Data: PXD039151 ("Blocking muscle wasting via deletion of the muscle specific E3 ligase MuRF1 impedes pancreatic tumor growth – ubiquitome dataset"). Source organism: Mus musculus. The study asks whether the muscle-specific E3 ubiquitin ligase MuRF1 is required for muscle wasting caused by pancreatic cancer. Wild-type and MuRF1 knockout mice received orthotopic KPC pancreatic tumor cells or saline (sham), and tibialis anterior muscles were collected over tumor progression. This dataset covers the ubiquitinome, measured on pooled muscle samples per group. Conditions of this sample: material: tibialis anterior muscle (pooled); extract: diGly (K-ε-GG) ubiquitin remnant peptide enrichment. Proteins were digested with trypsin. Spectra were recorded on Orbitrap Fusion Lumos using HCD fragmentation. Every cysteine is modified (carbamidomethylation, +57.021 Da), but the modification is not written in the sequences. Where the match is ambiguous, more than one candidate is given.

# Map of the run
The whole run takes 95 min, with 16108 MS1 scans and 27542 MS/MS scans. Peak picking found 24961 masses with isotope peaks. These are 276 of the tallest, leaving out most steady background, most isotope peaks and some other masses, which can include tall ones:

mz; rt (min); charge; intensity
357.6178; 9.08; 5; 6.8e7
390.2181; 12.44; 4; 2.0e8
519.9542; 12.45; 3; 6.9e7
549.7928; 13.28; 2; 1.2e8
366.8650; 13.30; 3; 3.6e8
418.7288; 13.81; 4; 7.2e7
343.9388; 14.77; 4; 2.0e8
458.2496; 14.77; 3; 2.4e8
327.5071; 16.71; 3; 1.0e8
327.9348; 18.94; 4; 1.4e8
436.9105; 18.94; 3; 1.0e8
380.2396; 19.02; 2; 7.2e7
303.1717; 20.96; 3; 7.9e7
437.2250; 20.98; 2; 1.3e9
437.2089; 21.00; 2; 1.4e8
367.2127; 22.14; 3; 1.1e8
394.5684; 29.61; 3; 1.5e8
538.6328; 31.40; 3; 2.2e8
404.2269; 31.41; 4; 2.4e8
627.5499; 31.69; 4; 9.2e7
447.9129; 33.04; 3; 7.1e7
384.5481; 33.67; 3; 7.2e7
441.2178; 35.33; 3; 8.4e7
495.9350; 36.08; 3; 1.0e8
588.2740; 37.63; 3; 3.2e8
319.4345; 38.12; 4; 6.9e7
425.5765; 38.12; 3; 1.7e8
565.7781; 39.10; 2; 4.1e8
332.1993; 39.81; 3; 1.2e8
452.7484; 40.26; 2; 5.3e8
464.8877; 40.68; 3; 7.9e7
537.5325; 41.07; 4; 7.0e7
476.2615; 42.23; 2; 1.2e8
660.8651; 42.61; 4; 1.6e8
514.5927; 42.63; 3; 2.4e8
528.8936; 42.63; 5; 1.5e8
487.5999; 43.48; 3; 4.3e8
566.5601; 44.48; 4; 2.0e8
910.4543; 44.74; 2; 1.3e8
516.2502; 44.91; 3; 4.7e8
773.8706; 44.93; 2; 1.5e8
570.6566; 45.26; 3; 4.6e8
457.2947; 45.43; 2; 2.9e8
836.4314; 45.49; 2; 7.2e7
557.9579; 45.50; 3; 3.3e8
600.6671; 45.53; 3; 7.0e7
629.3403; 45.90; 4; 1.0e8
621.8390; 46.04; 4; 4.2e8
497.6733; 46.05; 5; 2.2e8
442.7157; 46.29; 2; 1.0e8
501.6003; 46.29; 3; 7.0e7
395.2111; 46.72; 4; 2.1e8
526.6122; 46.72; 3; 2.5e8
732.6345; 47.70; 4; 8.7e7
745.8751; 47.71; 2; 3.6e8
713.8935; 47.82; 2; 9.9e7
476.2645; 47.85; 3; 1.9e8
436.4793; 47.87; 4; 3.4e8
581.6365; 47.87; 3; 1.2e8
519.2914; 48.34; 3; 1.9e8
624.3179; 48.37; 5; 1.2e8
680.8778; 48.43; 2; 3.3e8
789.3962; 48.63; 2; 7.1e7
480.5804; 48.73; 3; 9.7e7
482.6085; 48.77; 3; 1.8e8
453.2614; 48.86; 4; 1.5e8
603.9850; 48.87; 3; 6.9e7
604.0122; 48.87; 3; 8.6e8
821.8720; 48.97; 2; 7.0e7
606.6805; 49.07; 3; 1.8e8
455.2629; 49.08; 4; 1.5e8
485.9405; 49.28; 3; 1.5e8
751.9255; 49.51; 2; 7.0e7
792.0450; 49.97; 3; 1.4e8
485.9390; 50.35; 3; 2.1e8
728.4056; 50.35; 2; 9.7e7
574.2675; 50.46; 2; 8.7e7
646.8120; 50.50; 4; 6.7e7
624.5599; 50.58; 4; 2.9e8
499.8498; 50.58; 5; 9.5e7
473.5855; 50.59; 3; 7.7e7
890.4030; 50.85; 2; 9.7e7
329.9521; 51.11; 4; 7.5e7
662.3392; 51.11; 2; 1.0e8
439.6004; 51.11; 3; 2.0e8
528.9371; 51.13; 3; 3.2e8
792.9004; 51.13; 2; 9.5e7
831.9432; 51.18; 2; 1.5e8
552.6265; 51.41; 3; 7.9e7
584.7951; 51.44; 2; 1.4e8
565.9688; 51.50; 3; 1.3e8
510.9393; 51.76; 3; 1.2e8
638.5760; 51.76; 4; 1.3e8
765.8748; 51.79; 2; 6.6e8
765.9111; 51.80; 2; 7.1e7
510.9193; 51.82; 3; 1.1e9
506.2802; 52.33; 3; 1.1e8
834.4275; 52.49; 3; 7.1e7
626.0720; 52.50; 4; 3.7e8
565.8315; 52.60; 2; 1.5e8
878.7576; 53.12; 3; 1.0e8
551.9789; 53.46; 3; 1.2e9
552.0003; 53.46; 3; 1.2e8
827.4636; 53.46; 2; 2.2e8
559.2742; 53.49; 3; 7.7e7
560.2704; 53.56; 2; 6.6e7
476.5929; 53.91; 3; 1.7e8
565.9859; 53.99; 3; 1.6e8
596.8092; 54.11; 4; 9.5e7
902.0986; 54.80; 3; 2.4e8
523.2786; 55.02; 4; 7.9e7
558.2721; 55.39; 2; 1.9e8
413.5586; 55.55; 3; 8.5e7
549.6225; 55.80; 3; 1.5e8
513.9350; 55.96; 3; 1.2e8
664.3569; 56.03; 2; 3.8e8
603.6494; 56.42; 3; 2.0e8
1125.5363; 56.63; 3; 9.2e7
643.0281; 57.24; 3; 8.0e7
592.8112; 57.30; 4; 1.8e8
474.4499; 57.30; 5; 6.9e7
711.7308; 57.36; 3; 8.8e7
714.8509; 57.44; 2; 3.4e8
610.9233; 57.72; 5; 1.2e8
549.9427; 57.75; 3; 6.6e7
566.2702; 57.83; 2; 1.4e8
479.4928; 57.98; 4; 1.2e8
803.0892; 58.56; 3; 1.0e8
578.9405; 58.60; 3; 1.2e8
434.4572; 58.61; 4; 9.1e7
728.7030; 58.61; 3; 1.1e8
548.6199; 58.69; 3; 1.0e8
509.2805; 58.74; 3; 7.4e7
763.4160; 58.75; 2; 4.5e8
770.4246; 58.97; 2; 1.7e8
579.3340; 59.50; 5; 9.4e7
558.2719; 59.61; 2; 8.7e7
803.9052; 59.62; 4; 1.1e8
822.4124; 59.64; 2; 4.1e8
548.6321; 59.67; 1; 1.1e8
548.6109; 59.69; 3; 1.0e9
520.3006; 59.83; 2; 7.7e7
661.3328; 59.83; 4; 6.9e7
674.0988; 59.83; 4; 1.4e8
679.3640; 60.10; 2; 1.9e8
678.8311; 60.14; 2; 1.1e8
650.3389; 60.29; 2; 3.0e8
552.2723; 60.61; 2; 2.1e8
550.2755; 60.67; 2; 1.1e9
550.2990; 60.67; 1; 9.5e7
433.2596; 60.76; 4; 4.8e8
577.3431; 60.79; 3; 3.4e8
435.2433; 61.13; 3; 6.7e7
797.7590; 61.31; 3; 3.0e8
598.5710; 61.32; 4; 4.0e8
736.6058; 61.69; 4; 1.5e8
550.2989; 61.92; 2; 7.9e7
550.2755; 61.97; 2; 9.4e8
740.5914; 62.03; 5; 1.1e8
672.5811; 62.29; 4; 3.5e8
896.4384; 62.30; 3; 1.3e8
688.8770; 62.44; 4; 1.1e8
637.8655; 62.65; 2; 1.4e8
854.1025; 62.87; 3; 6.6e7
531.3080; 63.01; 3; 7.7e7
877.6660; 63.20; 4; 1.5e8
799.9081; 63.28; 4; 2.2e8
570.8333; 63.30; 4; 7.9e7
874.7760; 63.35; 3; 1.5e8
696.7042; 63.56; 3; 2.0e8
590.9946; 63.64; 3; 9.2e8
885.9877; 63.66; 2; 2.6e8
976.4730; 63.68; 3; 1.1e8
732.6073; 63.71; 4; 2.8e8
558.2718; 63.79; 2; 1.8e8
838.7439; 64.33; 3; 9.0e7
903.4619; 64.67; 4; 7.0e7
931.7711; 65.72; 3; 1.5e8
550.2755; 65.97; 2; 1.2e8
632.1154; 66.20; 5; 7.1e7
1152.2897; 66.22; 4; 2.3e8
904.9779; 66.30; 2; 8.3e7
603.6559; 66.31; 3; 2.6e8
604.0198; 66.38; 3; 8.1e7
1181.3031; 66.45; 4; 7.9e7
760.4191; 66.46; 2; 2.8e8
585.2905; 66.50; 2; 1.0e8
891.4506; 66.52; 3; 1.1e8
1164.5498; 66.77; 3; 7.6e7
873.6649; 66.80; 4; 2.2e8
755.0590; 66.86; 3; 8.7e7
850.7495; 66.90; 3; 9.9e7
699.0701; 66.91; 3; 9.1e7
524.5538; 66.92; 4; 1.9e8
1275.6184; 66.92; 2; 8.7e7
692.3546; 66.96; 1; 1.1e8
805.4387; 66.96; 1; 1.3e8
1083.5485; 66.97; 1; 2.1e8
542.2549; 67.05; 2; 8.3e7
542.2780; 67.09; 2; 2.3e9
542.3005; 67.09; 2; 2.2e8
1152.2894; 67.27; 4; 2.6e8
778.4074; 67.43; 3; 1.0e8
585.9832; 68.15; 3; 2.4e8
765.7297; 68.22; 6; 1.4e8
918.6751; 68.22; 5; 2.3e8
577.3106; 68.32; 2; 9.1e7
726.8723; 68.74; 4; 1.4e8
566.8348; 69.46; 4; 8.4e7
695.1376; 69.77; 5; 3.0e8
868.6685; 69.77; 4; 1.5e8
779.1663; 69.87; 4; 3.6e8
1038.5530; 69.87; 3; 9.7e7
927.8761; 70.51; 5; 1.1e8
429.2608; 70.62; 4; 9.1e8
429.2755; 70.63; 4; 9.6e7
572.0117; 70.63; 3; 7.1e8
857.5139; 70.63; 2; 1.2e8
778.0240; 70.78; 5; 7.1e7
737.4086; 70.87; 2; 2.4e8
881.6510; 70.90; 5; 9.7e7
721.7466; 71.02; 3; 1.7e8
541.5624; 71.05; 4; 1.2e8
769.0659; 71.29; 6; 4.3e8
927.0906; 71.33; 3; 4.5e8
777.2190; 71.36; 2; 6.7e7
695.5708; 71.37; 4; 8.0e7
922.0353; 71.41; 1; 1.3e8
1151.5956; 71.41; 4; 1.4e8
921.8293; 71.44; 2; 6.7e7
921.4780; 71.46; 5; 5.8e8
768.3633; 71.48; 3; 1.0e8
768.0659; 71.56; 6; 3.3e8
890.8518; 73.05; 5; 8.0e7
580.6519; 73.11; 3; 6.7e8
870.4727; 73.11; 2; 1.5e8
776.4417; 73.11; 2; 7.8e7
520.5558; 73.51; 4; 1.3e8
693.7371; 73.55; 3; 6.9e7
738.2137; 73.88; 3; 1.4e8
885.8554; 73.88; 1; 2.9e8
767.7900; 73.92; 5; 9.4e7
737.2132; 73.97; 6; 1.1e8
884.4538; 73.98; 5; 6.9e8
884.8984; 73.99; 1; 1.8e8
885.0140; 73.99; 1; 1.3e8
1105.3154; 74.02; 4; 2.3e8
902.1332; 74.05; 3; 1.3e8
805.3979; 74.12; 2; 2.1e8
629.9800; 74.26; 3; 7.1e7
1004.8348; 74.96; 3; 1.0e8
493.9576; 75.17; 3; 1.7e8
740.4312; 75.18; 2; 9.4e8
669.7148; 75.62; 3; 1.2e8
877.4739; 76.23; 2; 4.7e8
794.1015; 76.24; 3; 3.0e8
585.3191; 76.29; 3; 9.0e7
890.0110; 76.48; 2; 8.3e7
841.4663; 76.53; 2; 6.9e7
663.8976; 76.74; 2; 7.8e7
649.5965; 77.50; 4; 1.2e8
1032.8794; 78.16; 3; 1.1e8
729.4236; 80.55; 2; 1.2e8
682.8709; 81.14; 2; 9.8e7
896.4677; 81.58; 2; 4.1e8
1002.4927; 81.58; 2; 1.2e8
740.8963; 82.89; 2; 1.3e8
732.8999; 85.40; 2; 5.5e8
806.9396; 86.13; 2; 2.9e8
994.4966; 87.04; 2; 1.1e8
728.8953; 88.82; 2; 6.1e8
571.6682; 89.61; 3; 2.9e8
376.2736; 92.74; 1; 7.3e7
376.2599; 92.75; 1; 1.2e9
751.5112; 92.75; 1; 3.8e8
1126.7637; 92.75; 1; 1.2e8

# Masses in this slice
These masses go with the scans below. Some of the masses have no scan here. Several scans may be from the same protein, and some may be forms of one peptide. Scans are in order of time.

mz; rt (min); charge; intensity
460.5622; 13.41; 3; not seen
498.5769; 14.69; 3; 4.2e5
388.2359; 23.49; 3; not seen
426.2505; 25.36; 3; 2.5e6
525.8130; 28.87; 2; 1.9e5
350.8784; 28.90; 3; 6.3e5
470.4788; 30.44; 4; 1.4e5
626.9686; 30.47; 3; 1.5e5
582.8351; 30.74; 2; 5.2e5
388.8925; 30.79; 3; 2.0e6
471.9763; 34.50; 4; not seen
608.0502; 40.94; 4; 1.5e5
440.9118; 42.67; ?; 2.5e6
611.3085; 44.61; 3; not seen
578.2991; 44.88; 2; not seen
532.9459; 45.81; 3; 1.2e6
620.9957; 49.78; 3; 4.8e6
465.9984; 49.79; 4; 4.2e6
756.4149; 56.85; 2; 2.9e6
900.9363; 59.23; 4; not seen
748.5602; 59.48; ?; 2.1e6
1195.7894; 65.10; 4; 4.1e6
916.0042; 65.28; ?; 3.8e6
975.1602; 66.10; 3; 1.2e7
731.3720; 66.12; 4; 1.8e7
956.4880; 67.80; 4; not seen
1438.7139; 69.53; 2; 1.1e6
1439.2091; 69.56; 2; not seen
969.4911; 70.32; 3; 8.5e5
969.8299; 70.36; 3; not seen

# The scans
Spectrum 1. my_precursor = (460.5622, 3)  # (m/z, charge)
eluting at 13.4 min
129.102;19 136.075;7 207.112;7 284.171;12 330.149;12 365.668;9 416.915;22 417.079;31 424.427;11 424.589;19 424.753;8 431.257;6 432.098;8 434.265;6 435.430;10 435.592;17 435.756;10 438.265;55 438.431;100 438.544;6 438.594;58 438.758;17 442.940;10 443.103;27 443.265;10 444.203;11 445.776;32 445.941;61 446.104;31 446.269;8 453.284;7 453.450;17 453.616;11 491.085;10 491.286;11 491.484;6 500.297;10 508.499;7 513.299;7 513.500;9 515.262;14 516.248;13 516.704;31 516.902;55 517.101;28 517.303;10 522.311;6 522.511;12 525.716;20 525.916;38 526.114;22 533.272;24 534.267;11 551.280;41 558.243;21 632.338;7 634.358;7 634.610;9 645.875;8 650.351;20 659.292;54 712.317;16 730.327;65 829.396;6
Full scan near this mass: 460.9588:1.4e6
Peptide candidates:
- KAYSTVATNCHK | 0.99
Interpreted peaks: y1-18 (129.102) | imm(Y) (136.075) | y2 (284.171) | y5^2 (330.149) | y6^2 (365.668) | y3 (444.203) | b5-18 (533.272) | b5 (551.280) | y4 (558.243) | b6-18 (632.338) | b6 (650.351) | y5 (659.292) | y6-18 (712.317) | y6 (730.327) | y7 (829.396)

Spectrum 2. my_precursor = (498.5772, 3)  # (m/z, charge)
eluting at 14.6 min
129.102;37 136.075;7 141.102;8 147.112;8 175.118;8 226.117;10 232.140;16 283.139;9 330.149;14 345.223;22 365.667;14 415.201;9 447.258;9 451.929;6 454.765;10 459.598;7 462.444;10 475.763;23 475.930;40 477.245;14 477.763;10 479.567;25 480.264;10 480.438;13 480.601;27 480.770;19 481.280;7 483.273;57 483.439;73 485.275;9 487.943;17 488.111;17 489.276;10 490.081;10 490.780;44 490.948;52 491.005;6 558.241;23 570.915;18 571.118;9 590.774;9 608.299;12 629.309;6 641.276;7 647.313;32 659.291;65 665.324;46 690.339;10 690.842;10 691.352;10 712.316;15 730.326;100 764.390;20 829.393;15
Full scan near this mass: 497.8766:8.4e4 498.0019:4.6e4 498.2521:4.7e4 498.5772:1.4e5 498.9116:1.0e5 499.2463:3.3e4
Relative to scan 1, this peptide measures about 114.04 Da heavier. Shared peaks include scan 1's y4, y5, y5^2, y6, y6^2 and y7. Shifted by that mass: that scan's b5 to 665.324, b6 to 764.390.
Peptide candidates:
- K(gg)AYSTVATNCHK | 0.99
Interpreted peaks: y1-18 (129.102) | imm(Y) (136.075) | y1 (147.112) | y5^2 (330.149) | y6^2 (365.667) | y7^2 (415.201) | b3 (477.245) | y4 (558.241) | y10^2 (590.774) | y5-18 (641.276) | b5-18 (647.313) | y5 (659.291) | b5 (665.324) | y6-18 (712.316) | y6 (730.326) | b6 (764.390) | y7 (829.393)

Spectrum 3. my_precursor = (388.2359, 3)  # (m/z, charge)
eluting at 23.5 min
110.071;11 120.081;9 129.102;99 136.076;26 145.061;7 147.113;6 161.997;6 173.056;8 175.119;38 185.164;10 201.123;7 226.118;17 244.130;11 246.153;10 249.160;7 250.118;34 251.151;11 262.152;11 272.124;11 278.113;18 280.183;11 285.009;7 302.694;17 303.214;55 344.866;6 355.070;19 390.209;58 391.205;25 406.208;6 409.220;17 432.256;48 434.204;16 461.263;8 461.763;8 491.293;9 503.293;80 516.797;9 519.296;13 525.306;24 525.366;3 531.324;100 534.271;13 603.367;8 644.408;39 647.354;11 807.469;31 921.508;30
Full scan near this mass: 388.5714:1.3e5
Peptide candidates:
- IKNYIVEKR | 0.99
Interpreted peaks: imm(Y) (136.076) | y1 (175.119) | internal NY-28 (250.118) | internal NY (278.113) | y2 (303.214) | internal KNY (406.208) | y3 (432.256) | y7^2 (461.263) | y7^2 13C (461.763) | a4 (491.293) | y8-17^2 (516.797) | b4 (519.296) | y8^2 (525.306) | y4 (531.324) | y5 (644.408) | y6 (807.469) | y7 (921.508)

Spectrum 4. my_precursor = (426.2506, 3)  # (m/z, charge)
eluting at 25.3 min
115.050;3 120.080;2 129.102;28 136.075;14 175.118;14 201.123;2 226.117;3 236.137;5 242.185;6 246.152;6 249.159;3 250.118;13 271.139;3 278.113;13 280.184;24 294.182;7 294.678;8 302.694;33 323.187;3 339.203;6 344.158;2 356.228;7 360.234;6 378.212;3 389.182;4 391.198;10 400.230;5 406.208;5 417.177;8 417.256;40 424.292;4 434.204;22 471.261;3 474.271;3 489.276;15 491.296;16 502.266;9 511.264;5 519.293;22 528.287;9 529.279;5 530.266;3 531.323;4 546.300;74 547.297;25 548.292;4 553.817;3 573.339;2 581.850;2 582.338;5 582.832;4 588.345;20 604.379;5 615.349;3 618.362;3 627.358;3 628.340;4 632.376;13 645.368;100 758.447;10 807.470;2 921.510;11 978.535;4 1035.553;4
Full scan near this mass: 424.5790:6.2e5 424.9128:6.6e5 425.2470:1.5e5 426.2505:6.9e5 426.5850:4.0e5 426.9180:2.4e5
Against scan 3, the neutral mass is about 114.04 Da heavier. Shared peaks include scan 3's b4 and y1. Moved by the same mass: scan 3's y2 to 417.256, y3 to 546.300, y4 to 645.368, y5 to 758.447, y6 to 921.510.
Peptide candidates:
- IKNYIVEK(gg)R | 0.99
Interpreted peaks: imm(Y) (136.075) | y1 (175.118) | b2 (242.185) | internal NY-28 (250.118) | internal NY (278.113) | y4^2 (323.187) | b3-17 (339.203) | b3 (356.228) | internal NYI (391.198) | y2-17 (400.230) | internal KNY (406.208) | y2 (417.256) | a4 (491.296) | b4-17 (502.266) | b4 (519.293) | y3-18 (528.287) | y3-17 (529.279) | y3 (546.300) | y8^2 (582.338) | a5 (604.379) | b5-17 (615.349) | y4-18 (627.358) | y4-17 (628.340) | b5 (632.376) | y4 (645.368) | y5 (758.447) | y6 (921.510) | y7 (1035.553)

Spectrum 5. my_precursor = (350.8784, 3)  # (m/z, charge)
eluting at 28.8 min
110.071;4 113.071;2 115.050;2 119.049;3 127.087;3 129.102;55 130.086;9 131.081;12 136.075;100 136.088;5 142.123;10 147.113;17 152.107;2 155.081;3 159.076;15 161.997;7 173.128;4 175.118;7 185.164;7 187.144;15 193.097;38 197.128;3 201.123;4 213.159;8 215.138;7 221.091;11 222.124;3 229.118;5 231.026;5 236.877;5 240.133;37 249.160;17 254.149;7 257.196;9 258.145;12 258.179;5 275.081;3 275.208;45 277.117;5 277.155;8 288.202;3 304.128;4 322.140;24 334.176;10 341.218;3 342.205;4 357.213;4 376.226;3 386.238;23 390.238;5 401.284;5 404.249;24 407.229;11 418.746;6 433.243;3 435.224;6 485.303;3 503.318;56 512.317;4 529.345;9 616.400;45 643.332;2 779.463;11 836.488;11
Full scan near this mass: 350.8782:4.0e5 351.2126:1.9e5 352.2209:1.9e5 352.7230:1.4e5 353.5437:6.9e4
Peptide candidates:
- ITGYIVEKK | 0.99
Interpreted peaks: y1-18 (129.102) | y1-17 (130.086) | internal TG-28 (131.081) | imm(Y) (136.075) | y1 (147.113) | internal TG (159.076) | internal IV-28 (185.164) | a2 (187.144) | internal GY-28 (193.097) | b2-18 (197.128) | internal VE-28 (201.123) | internal IV (213.159) | b2 (215.138) | internal GY (221.091) | internal VE (229.118) | internal EK-18 (240.133) | internal YI-28 (249.160) | b3-18 (254.149) | y2-18 (257.196) | internal EK (258.145) | y2-17 (258.179) | y2 (275.208) | internal YI (277.155) | internal TGY-18 (304.128) | internal TGY (322.140) | internal GYI (334.176) | internal IVE (342.205) | internal VEK (357.213) | y3-18 (386.238) | y6^2 (390.238) | y3 (404.249) | a4 (407.229) | y7^2 (418.746) | internal GYIV (433.243) | b4 (435.224) | y4-18 (485.303) | y4 (503.318) | y5 (616.400) | y6 (779.463) | y7 (836.488)

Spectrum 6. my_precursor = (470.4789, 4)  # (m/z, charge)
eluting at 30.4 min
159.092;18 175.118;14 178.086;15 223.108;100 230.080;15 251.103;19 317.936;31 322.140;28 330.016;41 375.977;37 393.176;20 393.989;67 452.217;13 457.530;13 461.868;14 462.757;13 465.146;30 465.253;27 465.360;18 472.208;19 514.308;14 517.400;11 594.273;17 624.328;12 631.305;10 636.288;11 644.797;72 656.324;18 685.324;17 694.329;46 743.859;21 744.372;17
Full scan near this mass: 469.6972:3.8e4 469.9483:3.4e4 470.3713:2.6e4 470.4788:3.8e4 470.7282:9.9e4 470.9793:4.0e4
Peptide candidates:
- SYAAVVTNCHK(gg)NSWK | 0.80
- SYAAVVTNCHKNSWK(gg) | 0.10
These differ only in where the modification sits.
Interpreted peaks (first sequence): imm(W) (159.092) | a2 (223.108) | b2 (251.103) | b3 (322.140) | b4 (393.176) | y8^2 (594.273) | y9-17^2 (636.288) | y9^2 (644.797) | y10-18^2 (685.324) | y10^2 (694.329) | y11^2 (743.859)

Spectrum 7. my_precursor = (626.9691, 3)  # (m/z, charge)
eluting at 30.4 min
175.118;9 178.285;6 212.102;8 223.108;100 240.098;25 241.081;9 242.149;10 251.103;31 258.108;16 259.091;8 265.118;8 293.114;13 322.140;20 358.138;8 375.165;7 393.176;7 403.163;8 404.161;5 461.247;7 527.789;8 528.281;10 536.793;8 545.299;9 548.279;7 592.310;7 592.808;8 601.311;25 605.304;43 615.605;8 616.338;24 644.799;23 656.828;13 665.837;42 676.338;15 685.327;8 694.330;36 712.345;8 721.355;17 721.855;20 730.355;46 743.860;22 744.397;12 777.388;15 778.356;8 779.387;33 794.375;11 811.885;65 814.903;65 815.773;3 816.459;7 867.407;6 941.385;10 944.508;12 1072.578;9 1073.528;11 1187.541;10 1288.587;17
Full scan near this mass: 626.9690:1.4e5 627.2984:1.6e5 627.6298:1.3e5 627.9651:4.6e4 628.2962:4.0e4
Peptide candidates:
- SYAAVVTNCHK(gg)NSWK | 0.90
- SYAAVVTNCHKNSWK(gg) | 0.10
These differ only in where the modification sits.
Interpreted peaks (first sequence): a2 (223.108) | internal AAV (242.149) | b2 (251.103) | b3 (322.140) | b4-18 (375.165) | b4 (393.176) | y9^2 (644.799) | y10-18^2 (685.327) | y10^2 (694.330) | y11^2 (743.860) | y12^2 (779.387) | y13^2 (814.903) | y8 (1187.541) | y9 (1288.587)

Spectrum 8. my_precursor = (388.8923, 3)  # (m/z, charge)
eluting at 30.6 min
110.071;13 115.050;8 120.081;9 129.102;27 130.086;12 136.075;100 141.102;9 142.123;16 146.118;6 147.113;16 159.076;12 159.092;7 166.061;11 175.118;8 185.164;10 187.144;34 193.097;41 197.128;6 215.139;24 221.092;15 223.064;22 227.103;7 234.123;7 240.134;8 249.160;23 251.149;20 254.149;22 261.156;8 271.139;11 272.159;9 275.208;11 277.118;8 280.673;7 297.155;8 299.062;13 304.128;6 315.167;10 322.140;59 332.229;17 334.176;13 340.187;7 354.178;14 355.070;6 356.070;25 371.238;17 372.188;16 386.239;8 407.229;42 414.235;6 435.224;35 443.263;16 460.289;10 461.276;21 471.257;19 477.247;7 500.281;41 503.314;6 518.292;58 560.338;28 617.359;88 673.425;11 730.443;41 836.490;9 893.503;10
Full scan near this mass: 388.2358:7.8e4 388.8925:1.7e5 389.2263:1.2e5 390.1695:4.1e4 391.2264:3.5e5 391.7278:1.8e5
Against scan 5, the neutral mass is about 114.04 Da heavier. Recurring here: that scan's b2, b4 and y1. Shifted by that mass: scan 5's y3 to 518.292, y4 to 617.359, y5 to 730.443, y6 to 893.503.
Peptide candidates:
- ITGYIVEK(gg)K | 0.99
Interpreted peaks: y1-18 (129.102) | y1-17 (130.086) | imm(Y) (136.075) | y1 (147.113) | internal TG (159.076) | a2 (187.144) | internal GY-28 (193.097) | b2-18 (197.128) | b2 (215.139) | internal GY (221.092) | b3-18 (254.149) | b3 (272.159) | internal TGY-18 (304.128) | internal TGY (322.140) | internal GYI (334.176) | internal EK(gg)-18 (354.178) | y2-18 (371.238) | internal EK(gg) (372.188) | a4 (407.229) | b4 (435.224) | internal VEK(gg) (471.257) | y3-18 (500.281) | y3 (518.292) | y4 (617.359) | y5 (730.443) | y6 (893.503)

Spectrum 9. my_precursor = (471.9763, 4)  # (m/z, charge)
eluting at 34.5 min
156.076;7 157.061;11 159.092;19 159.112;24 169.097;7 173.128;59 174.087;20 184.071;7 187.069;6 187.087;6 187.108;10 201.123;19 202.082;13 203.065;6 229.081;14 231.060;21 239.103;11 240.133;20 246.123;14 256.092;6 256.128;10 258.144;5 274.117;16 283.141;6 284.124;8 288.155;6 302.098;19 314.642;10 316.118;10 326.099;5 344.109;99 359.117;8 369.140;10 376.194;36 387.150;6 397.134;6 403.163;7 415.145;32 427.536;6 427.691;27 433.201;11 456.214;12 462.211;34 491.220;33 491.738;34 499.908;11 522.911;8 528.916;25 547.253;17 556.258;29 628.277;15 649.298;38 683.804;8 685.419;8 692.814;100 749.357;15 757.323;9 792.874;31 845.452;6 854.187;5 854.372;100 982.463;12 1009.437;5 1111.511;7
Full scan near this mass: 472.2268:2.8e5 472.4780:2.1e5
Peptide candidates:
- NSVSLSWEKPEHDGGSR | 0.99
Interpreted peaks: imm(W) (159.092) | internal SV-28 (159.112) | internal SV-18 (169.097) | internal SL-28 (173.128) | a2 (174.087) | b2-18 (184.071) | internal SV (187.108) | internal SL (201.123) | b2 (202.082) | internal EK-18 (240.133) | internal SW-28 (246.123) | internal EK (258.144) | internal SW (274.117) | b3-18 (283.141) | b3-17 (284.124) | internal SLS (288.155) | y6^2 (314.642) | y4 (376.194) | internal SWE (403.163) | y8^2 (427.691) | y11^3 (433.201) | y12^3 (462.211) | y5 (491.220) | y9^2 (491.738) | y13^3 (499.908) | b14^3 (522.911) | y14^3 (528.916) | y10-18^2 (547.253) | y10^2 (556.258) | y6 (628.277) | y11^2 (649.298) | y12-18^2 (683.804) | y12^2 (692.814) | y13^2 (749.357) | y7 (757.323) | y14^2 (792.874) | y8 (854.372) | y9 (982.463) | y10 (1111.511)

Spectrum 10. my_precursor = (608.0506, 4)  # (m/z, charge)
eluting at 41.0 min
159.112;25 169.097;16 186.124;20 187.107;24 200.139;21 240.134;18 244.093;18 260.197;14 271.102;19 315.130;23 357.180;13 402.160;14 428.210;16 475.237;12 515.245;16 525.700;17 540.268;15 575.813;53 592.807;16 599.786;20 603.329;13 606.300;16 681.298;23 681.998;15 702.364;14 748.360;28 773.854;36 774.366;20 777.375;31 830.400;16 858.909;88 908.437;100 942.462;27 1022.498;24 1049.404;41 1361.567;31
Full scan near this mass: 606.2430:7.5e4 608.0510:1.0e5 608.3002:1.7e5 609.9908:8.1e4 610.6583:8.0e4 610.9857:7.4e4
Peptide candidates:
- VSAENIVGIGKPSKPSECYAAHD | 0.90
Interpreted peaks: a2 (159.112) | b2-18 (169.097) | internal GK (186.124) | b2 (187.107) | b3-18 (240.134) | internal EN (244.093) | y2 (271.102) | internal AEN (315.130) | internal ENI (357.180) | internal SAEN (402.160) | y12^2 (681.298) | y21^3 (748.360) | y14^2 (773.854) | y22^3 (777.375) | y15^2 (830.400) | y16^2 (858.909) | y17^2 (908.437) | y9 (1049.404) | y12 (1361.567)

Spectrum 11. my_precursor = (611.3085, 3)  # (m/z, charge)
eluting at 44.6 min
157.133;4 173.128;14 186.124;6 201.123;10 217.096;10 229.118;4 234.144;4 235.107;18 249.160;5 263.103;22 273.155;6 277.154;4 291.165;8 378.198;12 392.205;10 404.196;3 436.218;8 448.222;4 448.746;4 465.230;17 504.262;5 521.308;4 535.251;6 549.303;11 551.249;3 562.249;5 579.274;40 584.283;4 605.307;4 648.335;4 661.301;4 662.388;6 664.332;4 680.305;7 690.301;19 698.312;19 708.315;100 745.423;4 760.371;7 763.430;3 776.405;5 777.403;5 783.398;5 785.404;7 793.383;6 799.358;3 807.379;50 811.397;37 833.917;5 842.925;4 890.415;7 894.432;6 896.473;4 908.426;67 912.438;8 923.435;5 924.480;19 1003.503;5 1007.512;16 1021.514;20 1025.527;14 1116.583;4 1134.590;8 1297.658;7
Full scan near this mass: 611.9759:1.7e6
Peptide candidates:
- FDSGKYILTVENSSGSK | 0.99
Interpreted peaks: internal TV-28 (173.128) | internal GK (186.124) | internal TV (201.123) | internal VE (229.118) | y2 (234.144) | a2 (235.107) | internal YI-28 (249.160) | b2 (263.103) | y3-18 (273.155) | internal YI (277.154) | y3 (291.165) | y4 (378.198) | y8^2 (404.196) | internal SGKY (436.218) | y5 (465.230) | b9-18^2 (504.262) | b5 (535.251) | y6-17 (562.249) | y6 (579.274) | precursor-18^3 (605.307) | b6-18 (680.305) | y7-18 (690.301) | b6 (698.312) | y7 (708.315) | y15-18^2 (776.405) | a7 (783.398) | y15^2 (785.404) | b7-18 (793.383) | y8 (807.379) | b7 (811.397) | y16-18^2 (833.917) | y16^2 (842.925) | y9-18 (890.415) | y9 (908.426) | b8 (924.480) | y10-18 (1003.503) | b9-18 (1007.512) | y10 (1021.514) | b9 (1025.527) | y11-18 (1116.583) | y11 (1134.590) | y12 (1297.658)

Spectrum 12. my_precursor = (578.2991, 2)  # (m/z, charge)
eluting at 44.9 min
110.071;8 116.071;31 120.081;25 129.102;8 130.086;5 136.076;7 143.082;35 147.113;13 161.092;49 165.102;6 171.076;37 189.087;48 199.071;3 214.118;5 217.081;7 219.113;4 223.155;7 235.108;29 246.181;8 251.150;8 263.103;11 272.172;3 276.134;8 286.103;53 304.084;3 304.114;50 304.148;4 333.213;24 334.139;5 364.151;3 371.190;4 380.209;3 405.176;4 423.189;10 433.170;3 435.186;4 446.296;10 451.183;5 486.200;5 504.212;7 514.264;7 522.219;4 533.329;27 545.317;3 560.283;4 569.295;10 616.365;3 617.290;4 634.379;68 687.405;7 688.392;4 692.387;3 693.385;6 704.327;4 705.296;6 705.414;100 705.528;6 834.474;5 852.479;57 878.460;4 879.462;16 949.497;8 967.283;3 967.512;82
Peptide candidates:
- STDFATSLSVK | 0.99
Interpreted peaks: imm(F) (120.081) | y1-18 (129.102) | y1-17 (130.086) | y1 (147.113) | a2 (161.092) | b2-18 (171.076) | b2 (189.087) | internal TD-18 (199.071) | internal TD (217.081) | internal FA (219.113) | internal DF-28 (235.108) | y2 (246.181) | internal DF (263.103) | b3-18 (286.103) | b3 (304.114) | y3 (333.213) | internal DFA (334.139) | internal TDF (364.151) | a4 (423.189) | b4-18 (433.170) | internal TDFA (435.186) | y4 (446.296) | b4 (451.183) | b5-18 (504.212) | b5 (522.219) | y5 (533.329) | precursor-18^2 (569.295) | y6-18 (616.365) | y6 (634.379) | y7-18 (687.405) | y7-17 (688.392) | y7 (705.414) | y8-18 (834.474) | y8 (852.479) | y9-18 (949.497) | y9 (967.512)

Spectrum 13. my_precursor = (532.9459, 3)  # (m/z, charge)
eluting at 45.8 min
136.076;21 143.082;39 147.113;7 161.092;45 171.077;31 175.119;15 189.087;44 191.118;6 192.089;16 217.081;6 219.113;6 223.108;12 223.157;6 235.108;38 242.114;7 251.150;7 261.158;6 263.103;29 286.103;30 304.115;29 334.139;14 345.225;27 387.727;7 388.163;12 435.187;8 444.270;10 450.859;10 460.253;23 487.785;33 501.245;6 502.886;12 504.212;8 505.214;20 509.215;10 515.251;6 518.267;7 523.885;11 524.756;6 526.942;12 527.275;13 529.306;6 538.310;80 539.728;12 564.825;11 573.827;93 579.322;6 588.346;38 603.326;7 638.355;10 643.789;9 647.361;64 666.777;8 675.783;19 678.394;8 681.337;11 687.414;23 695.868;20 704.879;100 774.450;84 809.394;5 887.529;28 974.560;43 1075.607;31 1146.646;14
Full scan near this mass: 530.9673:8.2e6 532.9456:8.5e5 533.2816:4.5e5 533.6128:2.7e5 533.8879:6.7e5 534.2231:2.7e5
Compared with scan 12, this peptide measures about 441.23 Da heavier. The peaks in common include scan 12's b2 and b3. Moved by the same mass: scan 12's y1 to 588.346 (y5 here), y2 to 687.414 (y6 here), y3 to 774.450 (y7 here), y4 to 887.529 (y8 here), y5 to 974.560 (y9 here).
Peptide candidates:
- STDFATSLSVKDAVR | 0.99
Interpreted peaks: a2 (161.092) | b2-18 (171.077) | y1 (175.119) | b2 (189.087) | internal FA-28 (191.118) | internal TD (217.081) | internal FA (219.113) | internal DF-28 (235.108) | internal DF (263.103) | b3-18 (286.103) | b3 (304.115) | internal DFA (334.139) | y3 (345.225) | y7^2 (387.727) | internal TDFA (435.187) | y8^2 (444.270) | y4 (460.253) | y9^2 (487.785) | b5-18 (504.212) | precursor-18^3 (526.942) | precursor-17^3 (527.275) | y10-18^2 (529.306) | y10^2 (538.310) | y11-18^2 (564.825) | y11^2 (573.827) | y5 (588.346) | y12-18^2 (638.355) | y12^2 (647.361) | y6 (687.414) | y13-18^2 (695.868) | y13^2 (704.879) | y7 (774.450) | y8 (887.529) | y9 (974.560) | y10 (1075.607) | y11 (1146.646)

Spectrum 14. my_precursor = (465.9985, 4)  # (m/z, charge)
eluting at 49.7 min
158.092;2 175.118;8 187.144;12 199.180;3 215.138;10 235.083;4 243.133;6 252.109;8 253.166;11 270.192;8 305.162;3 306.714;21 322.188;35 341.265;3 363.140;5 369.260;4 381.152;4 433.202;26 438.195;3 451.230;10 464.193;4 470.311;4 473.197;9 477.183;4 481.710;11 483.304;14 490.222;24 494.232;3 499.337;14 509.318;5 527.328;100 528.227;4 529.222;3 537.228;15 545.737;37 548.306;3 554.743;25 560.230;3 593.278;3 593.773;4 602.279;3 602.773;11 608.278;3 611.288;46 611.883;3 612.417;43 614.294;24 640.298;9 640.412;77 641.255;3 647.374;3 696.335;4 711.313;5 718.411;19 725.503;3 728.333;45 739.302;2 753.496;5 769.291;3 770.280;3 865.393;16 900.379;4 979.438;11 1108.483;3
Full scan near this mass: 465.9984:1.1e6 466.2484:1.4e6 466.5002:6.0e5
Peptide candidates:
- LRVTGLLENHNYEFR | 0.99
Interpreted peaks: y1-17 (158.092) | y1 (175.118) | internal LE-28 (215.138) | internal LE (243.133) | internal NH (252.109) | b2-17 (253.166) | b2 (270.192) | y2-17 (305.162) | y2 (322.188) | a3 (341.265) | internal ENH-18 (363.140) | b3 (369.260) | internal ENH (381.152) | y6^2 (433.202) | y3 (451.230) | b4 (470.311) | y7-17^2 (481.710) | y7^2 (490.222) | internal LENH (494.232) | a5 (499.337) | b5-18 (509.318) | b5 (527.328) | y8-18^2 (545.737) | y8^2 (554.743) | y9-18^2 (602.279) | y9-17^2 (602.773) | y9^2 (611.288) | a6 (612.417) | y4 (614.294) | b6 (640.412) | y11^2 (696.335) | y5-17 (711.313) | a7 (725.503) | y5 (728.333) | b7 (753.496) | y6 (865.393) | y7 (979.438) | y8 (1108.483)

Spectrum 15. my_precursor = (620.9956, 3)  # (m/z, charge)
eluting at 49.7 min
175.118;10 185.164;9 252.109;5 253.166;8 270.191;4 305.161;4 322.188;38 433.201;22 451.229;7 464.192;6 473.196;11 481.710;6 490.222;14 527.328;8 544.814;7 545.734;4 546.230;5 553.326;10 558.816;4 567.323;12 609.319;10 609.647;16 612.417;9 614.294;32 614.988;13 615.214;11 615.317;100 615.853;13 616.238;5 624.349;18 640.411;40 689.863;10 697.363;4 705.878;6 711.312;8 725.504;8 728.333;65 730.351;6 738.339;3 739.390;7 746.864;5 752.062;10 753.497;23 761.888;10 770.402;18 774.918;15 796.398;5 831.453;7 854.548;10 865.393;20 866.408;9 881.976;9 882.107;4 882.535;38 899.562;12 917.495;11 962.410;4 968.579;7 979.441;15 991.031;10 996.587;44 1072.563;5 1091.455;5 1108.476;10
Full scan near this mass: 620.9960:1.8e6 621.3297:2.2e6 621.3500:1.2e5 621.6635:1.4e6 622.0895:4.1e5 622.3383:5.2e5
The same neutral mass as scan 14, in a different charge state and at about the same time. Recurring here: that scan's y3, y4, y5, y6, y6^2, y7, y7^2 and y8.
Peptide candidates:
- LRVTGLLENHNYEFR | 0.99
Interpreted peaks: y1 (175.118) | internal NH (252.109) | b2-17 (253.166) | b2 (270.191) | y2-17 (305.161) | y2 (322.188) | y6^2 (433.201) | y3 (451.229) | y7-17^2 (481.710) | y7^2 (490.222) | b5 (527.328) | y8-18^2 (545.734) | y8-17^2 (546.230) | b10-17^2 (558.816) | b10^2 (567.323) | a6 (612.417) | y4 (614.294) | precursor-18^3 (614.988) | precursor-17^3 (615.317) | b11^2 (624.349) | b6 (640.411) | b12-17^2 (697.363) | b12^2 (705.878) | y5-17 (711.312) | a7 (725.504) | y5 (728.333) | y12-17^2 (738.339) | y12^2 (746.864) | b7 (753.497) | b13-17^2 (761.888) | b13^2 (770.402) | y13^2 (796.398) | a8 (854.548) | y6 (865.393) | b8 (882.535) | y7-17 (962.410) | y7 (979.441) | b9 (996.587) | y8-17 (1091.455) | y8 (1108.476)

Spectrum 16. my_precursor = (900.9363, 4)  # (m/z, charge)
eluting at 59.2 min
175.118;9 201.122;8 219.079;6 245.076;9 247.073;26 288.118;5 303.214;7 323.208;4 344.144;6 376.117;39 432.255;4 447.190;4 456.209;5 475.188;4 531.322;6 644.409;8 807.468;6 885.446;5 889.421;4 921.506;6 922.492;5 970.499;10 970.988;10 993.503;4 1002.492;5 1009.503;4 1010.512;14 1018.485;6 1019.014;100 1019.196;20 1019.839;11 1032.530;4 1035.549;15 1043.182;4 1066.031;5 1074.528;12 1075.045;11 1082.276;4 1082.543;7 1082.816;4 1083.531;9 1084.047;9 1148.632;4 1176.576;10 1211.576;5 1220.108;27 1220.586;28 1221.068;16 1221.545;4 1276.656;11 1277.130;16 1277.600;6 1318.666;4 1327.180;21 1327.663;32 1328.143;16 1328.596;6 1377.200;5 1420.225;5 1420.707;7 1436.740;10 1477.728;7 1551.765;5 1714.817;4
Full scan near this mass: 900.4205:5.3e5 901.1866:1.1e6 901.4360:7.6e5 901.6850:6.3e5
Peptide candidates:
- MDEVTADSVTLSWEPPKYDGGSSINNYIVEKR | 0.99
Interpreted peaks: y1 (175.118) | internal VT (201.122) | a2 (219.079) | internal DE (245.076) | b2 (247.073) | internal TAD (288.118) | y2 (303.214) | internal PPK (323.208) | internal DEV (344.144) | b3 (376.117) | y3 (432.255) | a4 (447.190) | b4 (475.188) | y4 (531.322) | y5 (644.409) | y6 (807.468) | y7 (921.506) | y17^2 (970.499) | y18-17^2 (1010.512) | y18^2 (1019.014) | y8 (1035.549) | y19-18^2 (1074.528) | y19-17^2 (1075.045) | y19^2 (1083.531) | y9 (1148.632) | y20^2 (1176.576) | y21-17^2 (1211.576) | y21^2 (1220.108) | y22^2 (1276.656) | y23-17^2 (1318.666) | y23^2 (1327.180) | y25^2 (1420.225) | y13 (1436.740) | y26^2 (1477.728) | y14 (1551.765) | y15 (1714.817)

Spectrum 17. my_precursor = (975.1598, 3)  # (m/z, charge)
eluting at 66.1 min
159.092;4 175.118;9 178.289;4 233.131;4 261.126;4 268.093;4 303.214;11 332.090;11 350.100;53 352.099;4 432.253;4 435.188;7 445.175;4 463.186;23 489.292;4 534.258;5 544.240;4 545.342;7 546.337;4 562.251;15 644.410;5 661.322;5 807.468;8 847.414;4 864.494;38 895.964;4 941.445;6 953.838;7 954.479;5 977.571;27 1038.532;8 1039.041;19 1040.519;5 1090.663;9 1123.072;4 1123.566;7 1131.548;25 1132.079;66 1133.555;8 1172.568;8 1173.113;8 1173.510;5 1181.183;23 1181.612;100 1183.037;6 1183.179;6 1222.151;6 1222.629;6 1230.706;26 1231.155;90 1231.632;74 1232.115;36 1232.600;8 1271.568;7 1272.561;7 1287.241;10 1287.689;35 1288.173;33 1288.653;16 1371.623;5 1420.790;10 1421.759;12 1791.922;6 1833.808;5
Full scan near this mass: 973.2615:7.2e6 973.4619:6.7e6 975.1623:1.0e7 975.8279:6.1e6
Peptide candidates:
- DSM(ox)IVVWER(cit)PASDGGSEILGYVLEKR | 0.25
Interpreted peaks: imm(W) (159.092) | y1 (175.118) | internal M(ox)I-28 (233.131) | internal M(ox)I (261.126) | y2 (303.214) | b3-18 (332.090) | b3 (350.100) | y3 (432.253) | a4 (435.188) | b4-18 (445.175) | b4 (463.186) | y8^2 (489.292) | a5 (534.258) | b5-18 (544.240) | y4 (545.342) | b5 (562.251) | y5 (644.410) | b6 (661.322) | y6 (807.468) | b7 (847.414) | y7 (864.494) | y17^2 (895.964) | y8 (977.571) | y19^2 (1039.041) | y9 (1090.663) | y20-18^2 (1123.072) | y20-17^2 (1123.566) | y20^2 (1132.079) | y21-17^2 (1173.113) | y21^2 (1181.612) | y22-18^2 (1222.151) | y22-17^2 (1222.629) | y22^2 (1231.155) | y23^2 (1287.689) | b12-17 (1371.623) | y13 (1420.790) | b17 (1833.808)

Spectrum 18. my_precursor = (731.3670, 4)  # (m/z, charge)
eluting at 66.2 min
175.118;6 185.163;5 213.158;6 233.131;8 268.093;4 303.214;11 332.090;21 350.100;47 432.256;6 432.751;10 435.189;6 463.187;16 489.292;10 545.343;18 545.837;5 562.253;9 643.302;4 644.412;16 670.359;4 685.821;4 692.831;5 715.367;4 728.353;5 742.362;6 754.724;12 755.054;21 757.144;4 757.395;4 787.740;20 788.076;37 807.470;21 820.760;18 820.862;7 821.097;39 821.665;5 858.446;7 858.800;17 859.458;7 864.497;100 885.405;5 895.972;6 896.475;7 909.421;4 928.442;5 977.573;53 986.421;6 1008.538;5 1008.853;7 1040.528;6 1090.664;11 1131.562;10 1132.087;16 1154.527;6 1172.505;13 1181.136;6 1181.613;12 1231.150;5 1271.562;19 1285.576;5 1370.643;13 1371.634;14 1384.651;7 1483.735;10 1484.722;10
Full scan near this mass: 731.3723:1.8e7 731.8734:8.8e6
Peptide candidates:
- DSM(ox)IVVWERPASDGGSEILGYVLEKR | 0.90
Interpreted peaks: y1 (175.118) | internal IV-28 (185.163) | internal IV (213.158) | y2 (303.214) | b3-18 (332.090) | b3 (350.100) | y3 (432.256) | y7^2 (432.751) | a4 (435.189) | b4 (463.187) | y8^2 (489.292) | y4 (545.343) | y9^2 (545.837) | b5 (562.253) | b6-18 (643.302) | y5 (644.412) | b12-17^2 (685.821) | precursor-64^4 (715.367) | y20^3 (754.724) | y20^3 13C (755.054) | y21^3 (787.740) | y21^3 13C (788.076) | y6 (807.470) | y22^3 (820.760) | y22^3 13C (821.097) | y23^3 (858.446) | y7 (864.497) | y17^2 (895.972) | y17^2 13C (896.475) | y8 (977.573) | y9 (1090.664) | y20^2 (1131.562) | y21^2 (1181.136) | b12-17 (1370.643)

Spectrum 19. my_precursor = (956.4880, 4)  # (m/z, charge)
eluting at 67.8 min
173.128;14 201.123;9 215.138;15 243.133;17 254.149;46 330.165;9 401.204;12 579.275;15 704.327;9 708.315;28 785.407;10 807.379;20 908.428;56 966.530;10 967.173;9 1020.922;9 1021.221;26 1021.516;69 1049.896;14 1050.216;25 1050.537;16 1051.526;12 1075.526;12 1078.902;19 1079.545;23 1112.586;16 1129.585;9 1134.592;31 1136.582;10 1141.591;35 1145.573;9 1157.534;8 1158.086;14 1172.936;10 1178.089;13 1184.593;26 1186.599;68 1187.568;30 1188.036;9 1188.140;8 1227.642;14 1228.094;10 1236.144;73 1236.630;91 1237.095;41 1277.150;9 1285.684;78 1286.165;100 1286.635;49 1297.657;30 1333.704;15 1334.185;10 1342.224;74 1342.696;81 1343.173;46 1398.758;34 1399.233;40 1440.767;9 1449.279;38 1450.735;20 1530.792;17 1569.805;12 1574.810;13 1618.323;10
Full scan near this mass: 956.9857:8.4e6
Compared with scan 11, the neutral mass is about 1991.02 Da heavier. Shared peaks include scan 11's y6, y7, y8, y9, y10, y11, y12 and y15^2.
Peptide candidates:
- ASIESTSSYTLLVVGNVNRFDSGKYILTVENSSGSK | 0.99
Interpreted peaks: internal SI-28 (173.128) | internal SI (201.123) | internal TL (215.138) | internal IE (243.133) | b3-18 (254.149) | internal SIE (330.165) | b4 (401.204) | y6 (579.275) | y7 (708.315) | y15^2 (785.407) | y8 (807.379) | y9 (908.428) | y27^3 (966.530) | y10 (1021.516) | y29^3 (1049.896) | y19^2 (1051.526) | y30^3 (1078.902) | y31^3 (1112.586) | y11 (1134.592) | y32^3 (1141.591) | y21^2 (1158.086) | y22-17^2 (1178.089) | y33^3 (1184.593) | y22^2 (1186.599) | y23^2 (1236.144) | y24-17^2 (1277.150) | y24^2 (1285.684) | y12 (1297.657) | y25-17^2 (1333.704) | y25^2 (1342.224) | y26^2 (1398.758) | y27-17^2 (1440.767) | y27^2 (1449.279) | y28^2 (1530.792) | y15 (1569.805)

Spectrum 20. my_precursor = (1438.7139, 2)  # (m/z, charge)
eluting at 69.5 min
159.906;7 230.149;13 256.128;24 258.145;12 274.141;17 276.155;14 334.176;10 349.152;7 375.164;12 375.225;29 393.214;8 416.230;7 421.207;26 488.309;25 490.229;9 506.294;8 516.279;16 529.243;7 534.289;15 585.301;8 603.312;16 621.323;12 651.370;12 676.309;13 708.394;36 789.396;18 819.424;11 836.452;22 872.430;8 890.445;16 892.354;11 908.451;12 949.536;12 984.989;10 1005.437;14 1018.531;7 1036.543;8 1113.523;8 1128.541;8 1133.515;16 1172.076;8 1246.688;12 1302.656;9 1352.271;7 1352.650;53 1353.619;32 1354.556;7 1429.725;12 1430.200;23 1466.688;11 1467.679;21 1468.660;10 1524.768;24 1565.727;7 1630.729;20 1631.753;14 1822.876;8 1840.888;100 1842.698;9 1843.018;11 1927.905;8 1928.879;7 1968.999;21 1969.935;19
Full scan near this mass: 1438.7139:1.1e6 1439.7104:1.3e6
Peptide candidates:
- SSVFLSWTKPIYDGGCEIQGYIVEK | 0.99
Interpreted peaks: internal TK (230.149) | b3-18 (256.128) | y2-18 (258.145) | b3 (274.141) | y2 (276.155) | internal SVF (334.176) | internal QGY (349.152) | internal SWT (375.164) | y3 (375.225) | a4 (393.214) | internal WTK (416.230) | b4 (421.207) | y4 (488.309) | a5 (506.294) | b5-18 (516.279) | b5 (534.289) | b6-18 (603.312) | b6 (621.323) | y5 (651.370) | y6 (708.394) | b7-18 (789.396) | y7-17 (819.424) | y7 (836.452) | y15^2 (872.430) | b8-18 (890.445) | b8 (908.451) | y8 (949.536) | y17^2 (984.989) | b9-18 (1018.531) | b9 (1036.543) | b20^2 (1113.523) | y19^2 (1128.541) | y20^2 (1172.076) | b11 (1246.688) | y12 (1352.650) | precursor-18^2 (1429.725) | precursor-17^2 (1430.200) | y13 (1467.679) | b13 (1524.768) | y14 (1630.729) | y16-18 (1822.876) | y16 (1840.888) | b17 (1927.905) | y17 (1968.999)

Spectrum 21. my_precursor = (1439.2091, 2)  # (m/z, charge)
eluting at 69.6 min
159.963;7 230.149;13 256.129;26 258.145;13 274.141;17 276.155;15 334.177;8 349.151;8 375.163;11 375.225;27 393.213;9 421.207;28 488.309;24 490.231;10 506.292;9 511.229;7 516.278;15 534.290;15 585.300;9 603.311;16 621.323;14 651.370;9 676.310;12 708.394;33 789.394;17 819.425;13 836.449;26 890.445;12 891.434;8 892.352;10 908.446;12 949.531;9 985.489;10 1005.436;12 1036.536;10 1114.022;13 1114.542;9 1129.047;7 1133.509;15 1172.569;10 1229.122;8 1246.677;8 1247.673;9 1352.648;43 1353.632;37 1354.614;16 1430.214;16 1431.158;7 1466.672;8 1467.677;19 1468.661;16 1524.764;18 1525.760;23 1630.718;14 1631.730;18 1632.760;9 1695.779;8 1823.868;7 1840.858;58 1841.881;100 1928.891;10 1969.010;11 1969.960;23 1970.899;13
Peptide candidates:
- SSVFLSWTKPIYDGGCEIQGYIVEK with an M+1 precursor | 0.75
- SSVFLSWTKPIYDGGCEIQ(deam)GYIVEK | 0.20
The 1 Da shift has two readings: isotope or deamidation.
Interpreted peaks (first sequence): internal TK (230.149) | b3-18 (256.129) | y2-18 (258.145) | b3 (274.141) | y2 (276.155) | internal SVF (334.177) | internal QGY (349.151) | internal SWT (375.163) | y3 (375.225) | a4 (393.213) | b4 (421.207) | y4 (488.309) | a5 (506.292) | b5-18 (516.278) | b5 (534.290) | b6-18 (603.311) | b6 (621.323) | y5 (651.370) | y6 (708.394) | b7-18 (789.394) | y7-17 (819.425) | y7 (836.449) | b8-18 (890.445) | b8 (908.446) | y8 (949.531) | b9 (1036.536) | b11 (1246.677) | b11 13C (1247.673) | y12 (1352.648) | precursor-17^2 (1430.214) | y13 (1467.677) | b13 (1524.764) | b13 13C (1525.760) | y14 (1630.718) | y14 13C (1631.730) | y16-17 (1823.868) | y16 (1840.858)

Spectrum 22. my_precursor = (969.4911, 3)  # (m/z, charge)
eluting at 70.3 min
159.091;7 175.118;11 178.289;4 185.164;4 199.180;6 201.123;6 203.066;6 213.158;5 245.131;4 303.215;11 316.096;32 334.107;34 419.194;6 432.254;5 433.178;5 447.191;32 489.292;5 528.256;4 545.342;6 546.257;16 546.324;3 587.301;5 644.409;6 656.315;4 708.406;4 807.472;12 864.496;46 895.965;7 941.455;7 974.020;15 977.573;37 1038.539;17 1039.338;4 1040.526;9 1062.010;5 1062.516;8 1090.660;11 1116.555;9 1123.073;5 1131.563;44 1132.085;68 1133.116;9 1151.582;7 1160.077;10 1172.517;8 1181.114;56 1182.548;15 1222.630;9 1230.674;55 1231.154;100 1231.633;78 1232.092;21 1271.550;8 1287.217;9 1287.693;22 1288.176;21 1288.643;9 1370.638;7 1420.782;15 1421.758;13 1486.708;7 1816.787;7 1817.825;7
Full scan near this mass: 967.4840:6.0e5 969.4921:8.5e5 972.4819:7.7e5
Relative to scan 18, the neutral mass is about 15.99 Da lighter. The peaks in common include scan 18's y6, y7, y8, y8^2, y9, y17^2, y20^2 and y21^2. Moved by the same mass: scan 18's b3 to 334.107, b4 to 447.191, b5 to 546.257.
Peptide candidates:
- DSMIVVWERPASDGGSEILGYVLEKR | 0.99
Interpreted peaks: imm(W) (159.091) | y1 (175.118) | internal IV-28 (185.164) | b2 (203.066) | internal IV (213.158) | internal MI (245.131) | y2 (303.215) | b3-18 (316.096) | b3 (334.107) | a4 (419.194) | y3 (432.254) | b4 (447.191) | y8^2 (489.292) | b5-18 (528.256) | y4 (545.342) | b5 (546.257) | y5 (644.409) | y6 (807.472) | y7 (864.496) | y17^2 (895.965) | y18^2 (974.020) | y8 (977.573) | y19^2 (1038.539) | y9 (1090.660) | b9 (1116.555) | y20-17^2 (1123.073) | y20^2 (1131.563) | y21^2 (1181.114) | y13 (1420.782) | b13 (1486.708)

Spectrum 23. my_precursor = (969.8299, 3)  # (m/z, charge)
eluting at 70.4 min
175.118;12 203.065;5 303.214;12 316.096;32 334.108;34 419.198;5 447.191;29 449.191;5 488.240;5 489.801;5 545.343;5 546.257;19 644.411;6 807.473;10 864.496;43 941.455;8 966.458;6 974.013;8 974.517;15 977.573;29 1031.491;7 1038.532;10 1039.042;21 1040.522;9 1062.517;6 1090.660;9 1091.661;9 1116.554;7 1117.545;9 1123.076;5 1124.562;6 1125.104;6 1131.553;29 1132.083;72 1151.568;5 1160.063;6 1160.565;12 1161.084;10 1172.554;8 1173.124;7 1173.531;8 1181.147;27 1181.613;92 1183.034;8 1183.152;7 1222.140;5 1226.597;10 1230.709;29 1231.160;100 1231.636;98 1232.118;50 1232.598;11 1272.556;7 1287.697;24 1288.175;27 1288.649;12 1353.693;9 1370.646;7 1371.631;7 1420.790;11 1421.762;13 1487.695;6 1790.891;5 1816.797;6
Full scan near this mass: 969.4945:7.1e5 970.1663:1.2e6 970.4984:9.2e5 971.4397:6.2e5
Peptide candidates: no confident match

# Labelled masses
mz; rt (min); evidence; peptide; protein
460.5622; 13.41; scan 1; KAYSTVATNCHK; Ttn
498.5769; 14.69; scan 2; K(gg)AYSTVATNCHK; Ttn
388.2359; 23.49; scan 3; IKNYIVEKR; Ttn
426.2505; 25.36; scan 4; IKNYIVEK(gg)R; Ttn
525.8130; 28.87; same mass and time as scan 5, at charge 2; ITGYIVEKK; Ttn
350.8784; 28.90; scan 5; ITGYIVEKK; Ttn
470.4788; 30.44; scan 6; SYAAVVTNCHK(gg)NSWK (site uncertain); Ttn
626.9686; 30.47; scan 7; SYAAVVTNCHK(gg)NSWK (site uncertain); Ttn
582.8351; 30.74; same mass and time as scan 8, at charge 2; ITGYIVEK(gg)K; Ttn
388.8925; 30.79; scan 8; ITGYIVEK(gg)K; Ttn
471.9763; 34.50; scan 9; NSVSLSWEKPEHDGGSR; Ttn
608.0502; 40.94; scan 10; VSAENIVGIGKPSKPSECYAAHD; Ttn
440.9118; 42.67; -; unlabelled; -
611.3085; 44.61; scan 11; FDSGKYILTVENSSGSK; Ttn
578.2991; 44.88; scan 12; STDFATSLSVK; Ttn
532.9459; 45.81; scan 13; STDFATSLSVKDAVR; Ttn
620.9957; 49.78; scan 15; LRVTGLLENHNYEFR; Ttn
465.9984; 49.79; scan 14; LRVTGLLENHNYEFR; Ttn
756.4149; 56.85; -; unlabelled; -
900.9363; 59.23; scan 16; MDEVTADSVTLSWEPPKYDGGSSINNYIVEKR; Ttn
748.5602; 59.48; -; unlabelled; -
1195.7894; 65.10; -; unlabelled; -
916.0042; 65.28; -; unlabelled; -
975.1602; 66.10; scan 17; DSM(ox)IVVWER(cit)PASDGGSEILGYVLEKR (only a guess); Ttn, if the peptide is right
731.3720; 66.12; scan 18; DSM(ox)IVVWERPASDGGSEILGYVLEKR; Ttn
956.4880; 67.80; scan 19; ASIESTSSYTLLVVGNVNRFDSGKYILTVENSSGSK; Ttn
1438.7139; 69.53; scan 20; SSVFLSWTKPIYDGGCEIQGYIVEK; Ttn
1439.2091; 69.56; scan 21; SSVFLSWTKPIYDGGCEIQGYIVEK with an M+1 precursor (uncertain); Ttn
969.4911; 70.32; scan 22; DSMIVVWERPASDGGSEILGYVLEKR; Ttn
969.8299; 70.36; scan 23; unlabelled; -

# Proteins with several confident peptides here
- Scans 1, 2, 3, 4, 5, 6, 7, 8, 9, 10, 11, 12, 13, 14, 15, 16, 18, 19, 20, 21 and 22: 14 peptides of Titin (Ttn, A2ASS6). These scans cover residues 23694-23729, 23772-23780, 23785-23796, 23852-23868, 24039-24070, 24204-24226, 24259-24267, 24383-24397, 24540-24565, 24585-24599, 24641-24665 and 24868-24882 of its 35213 residues. Scan 17 may belong here too.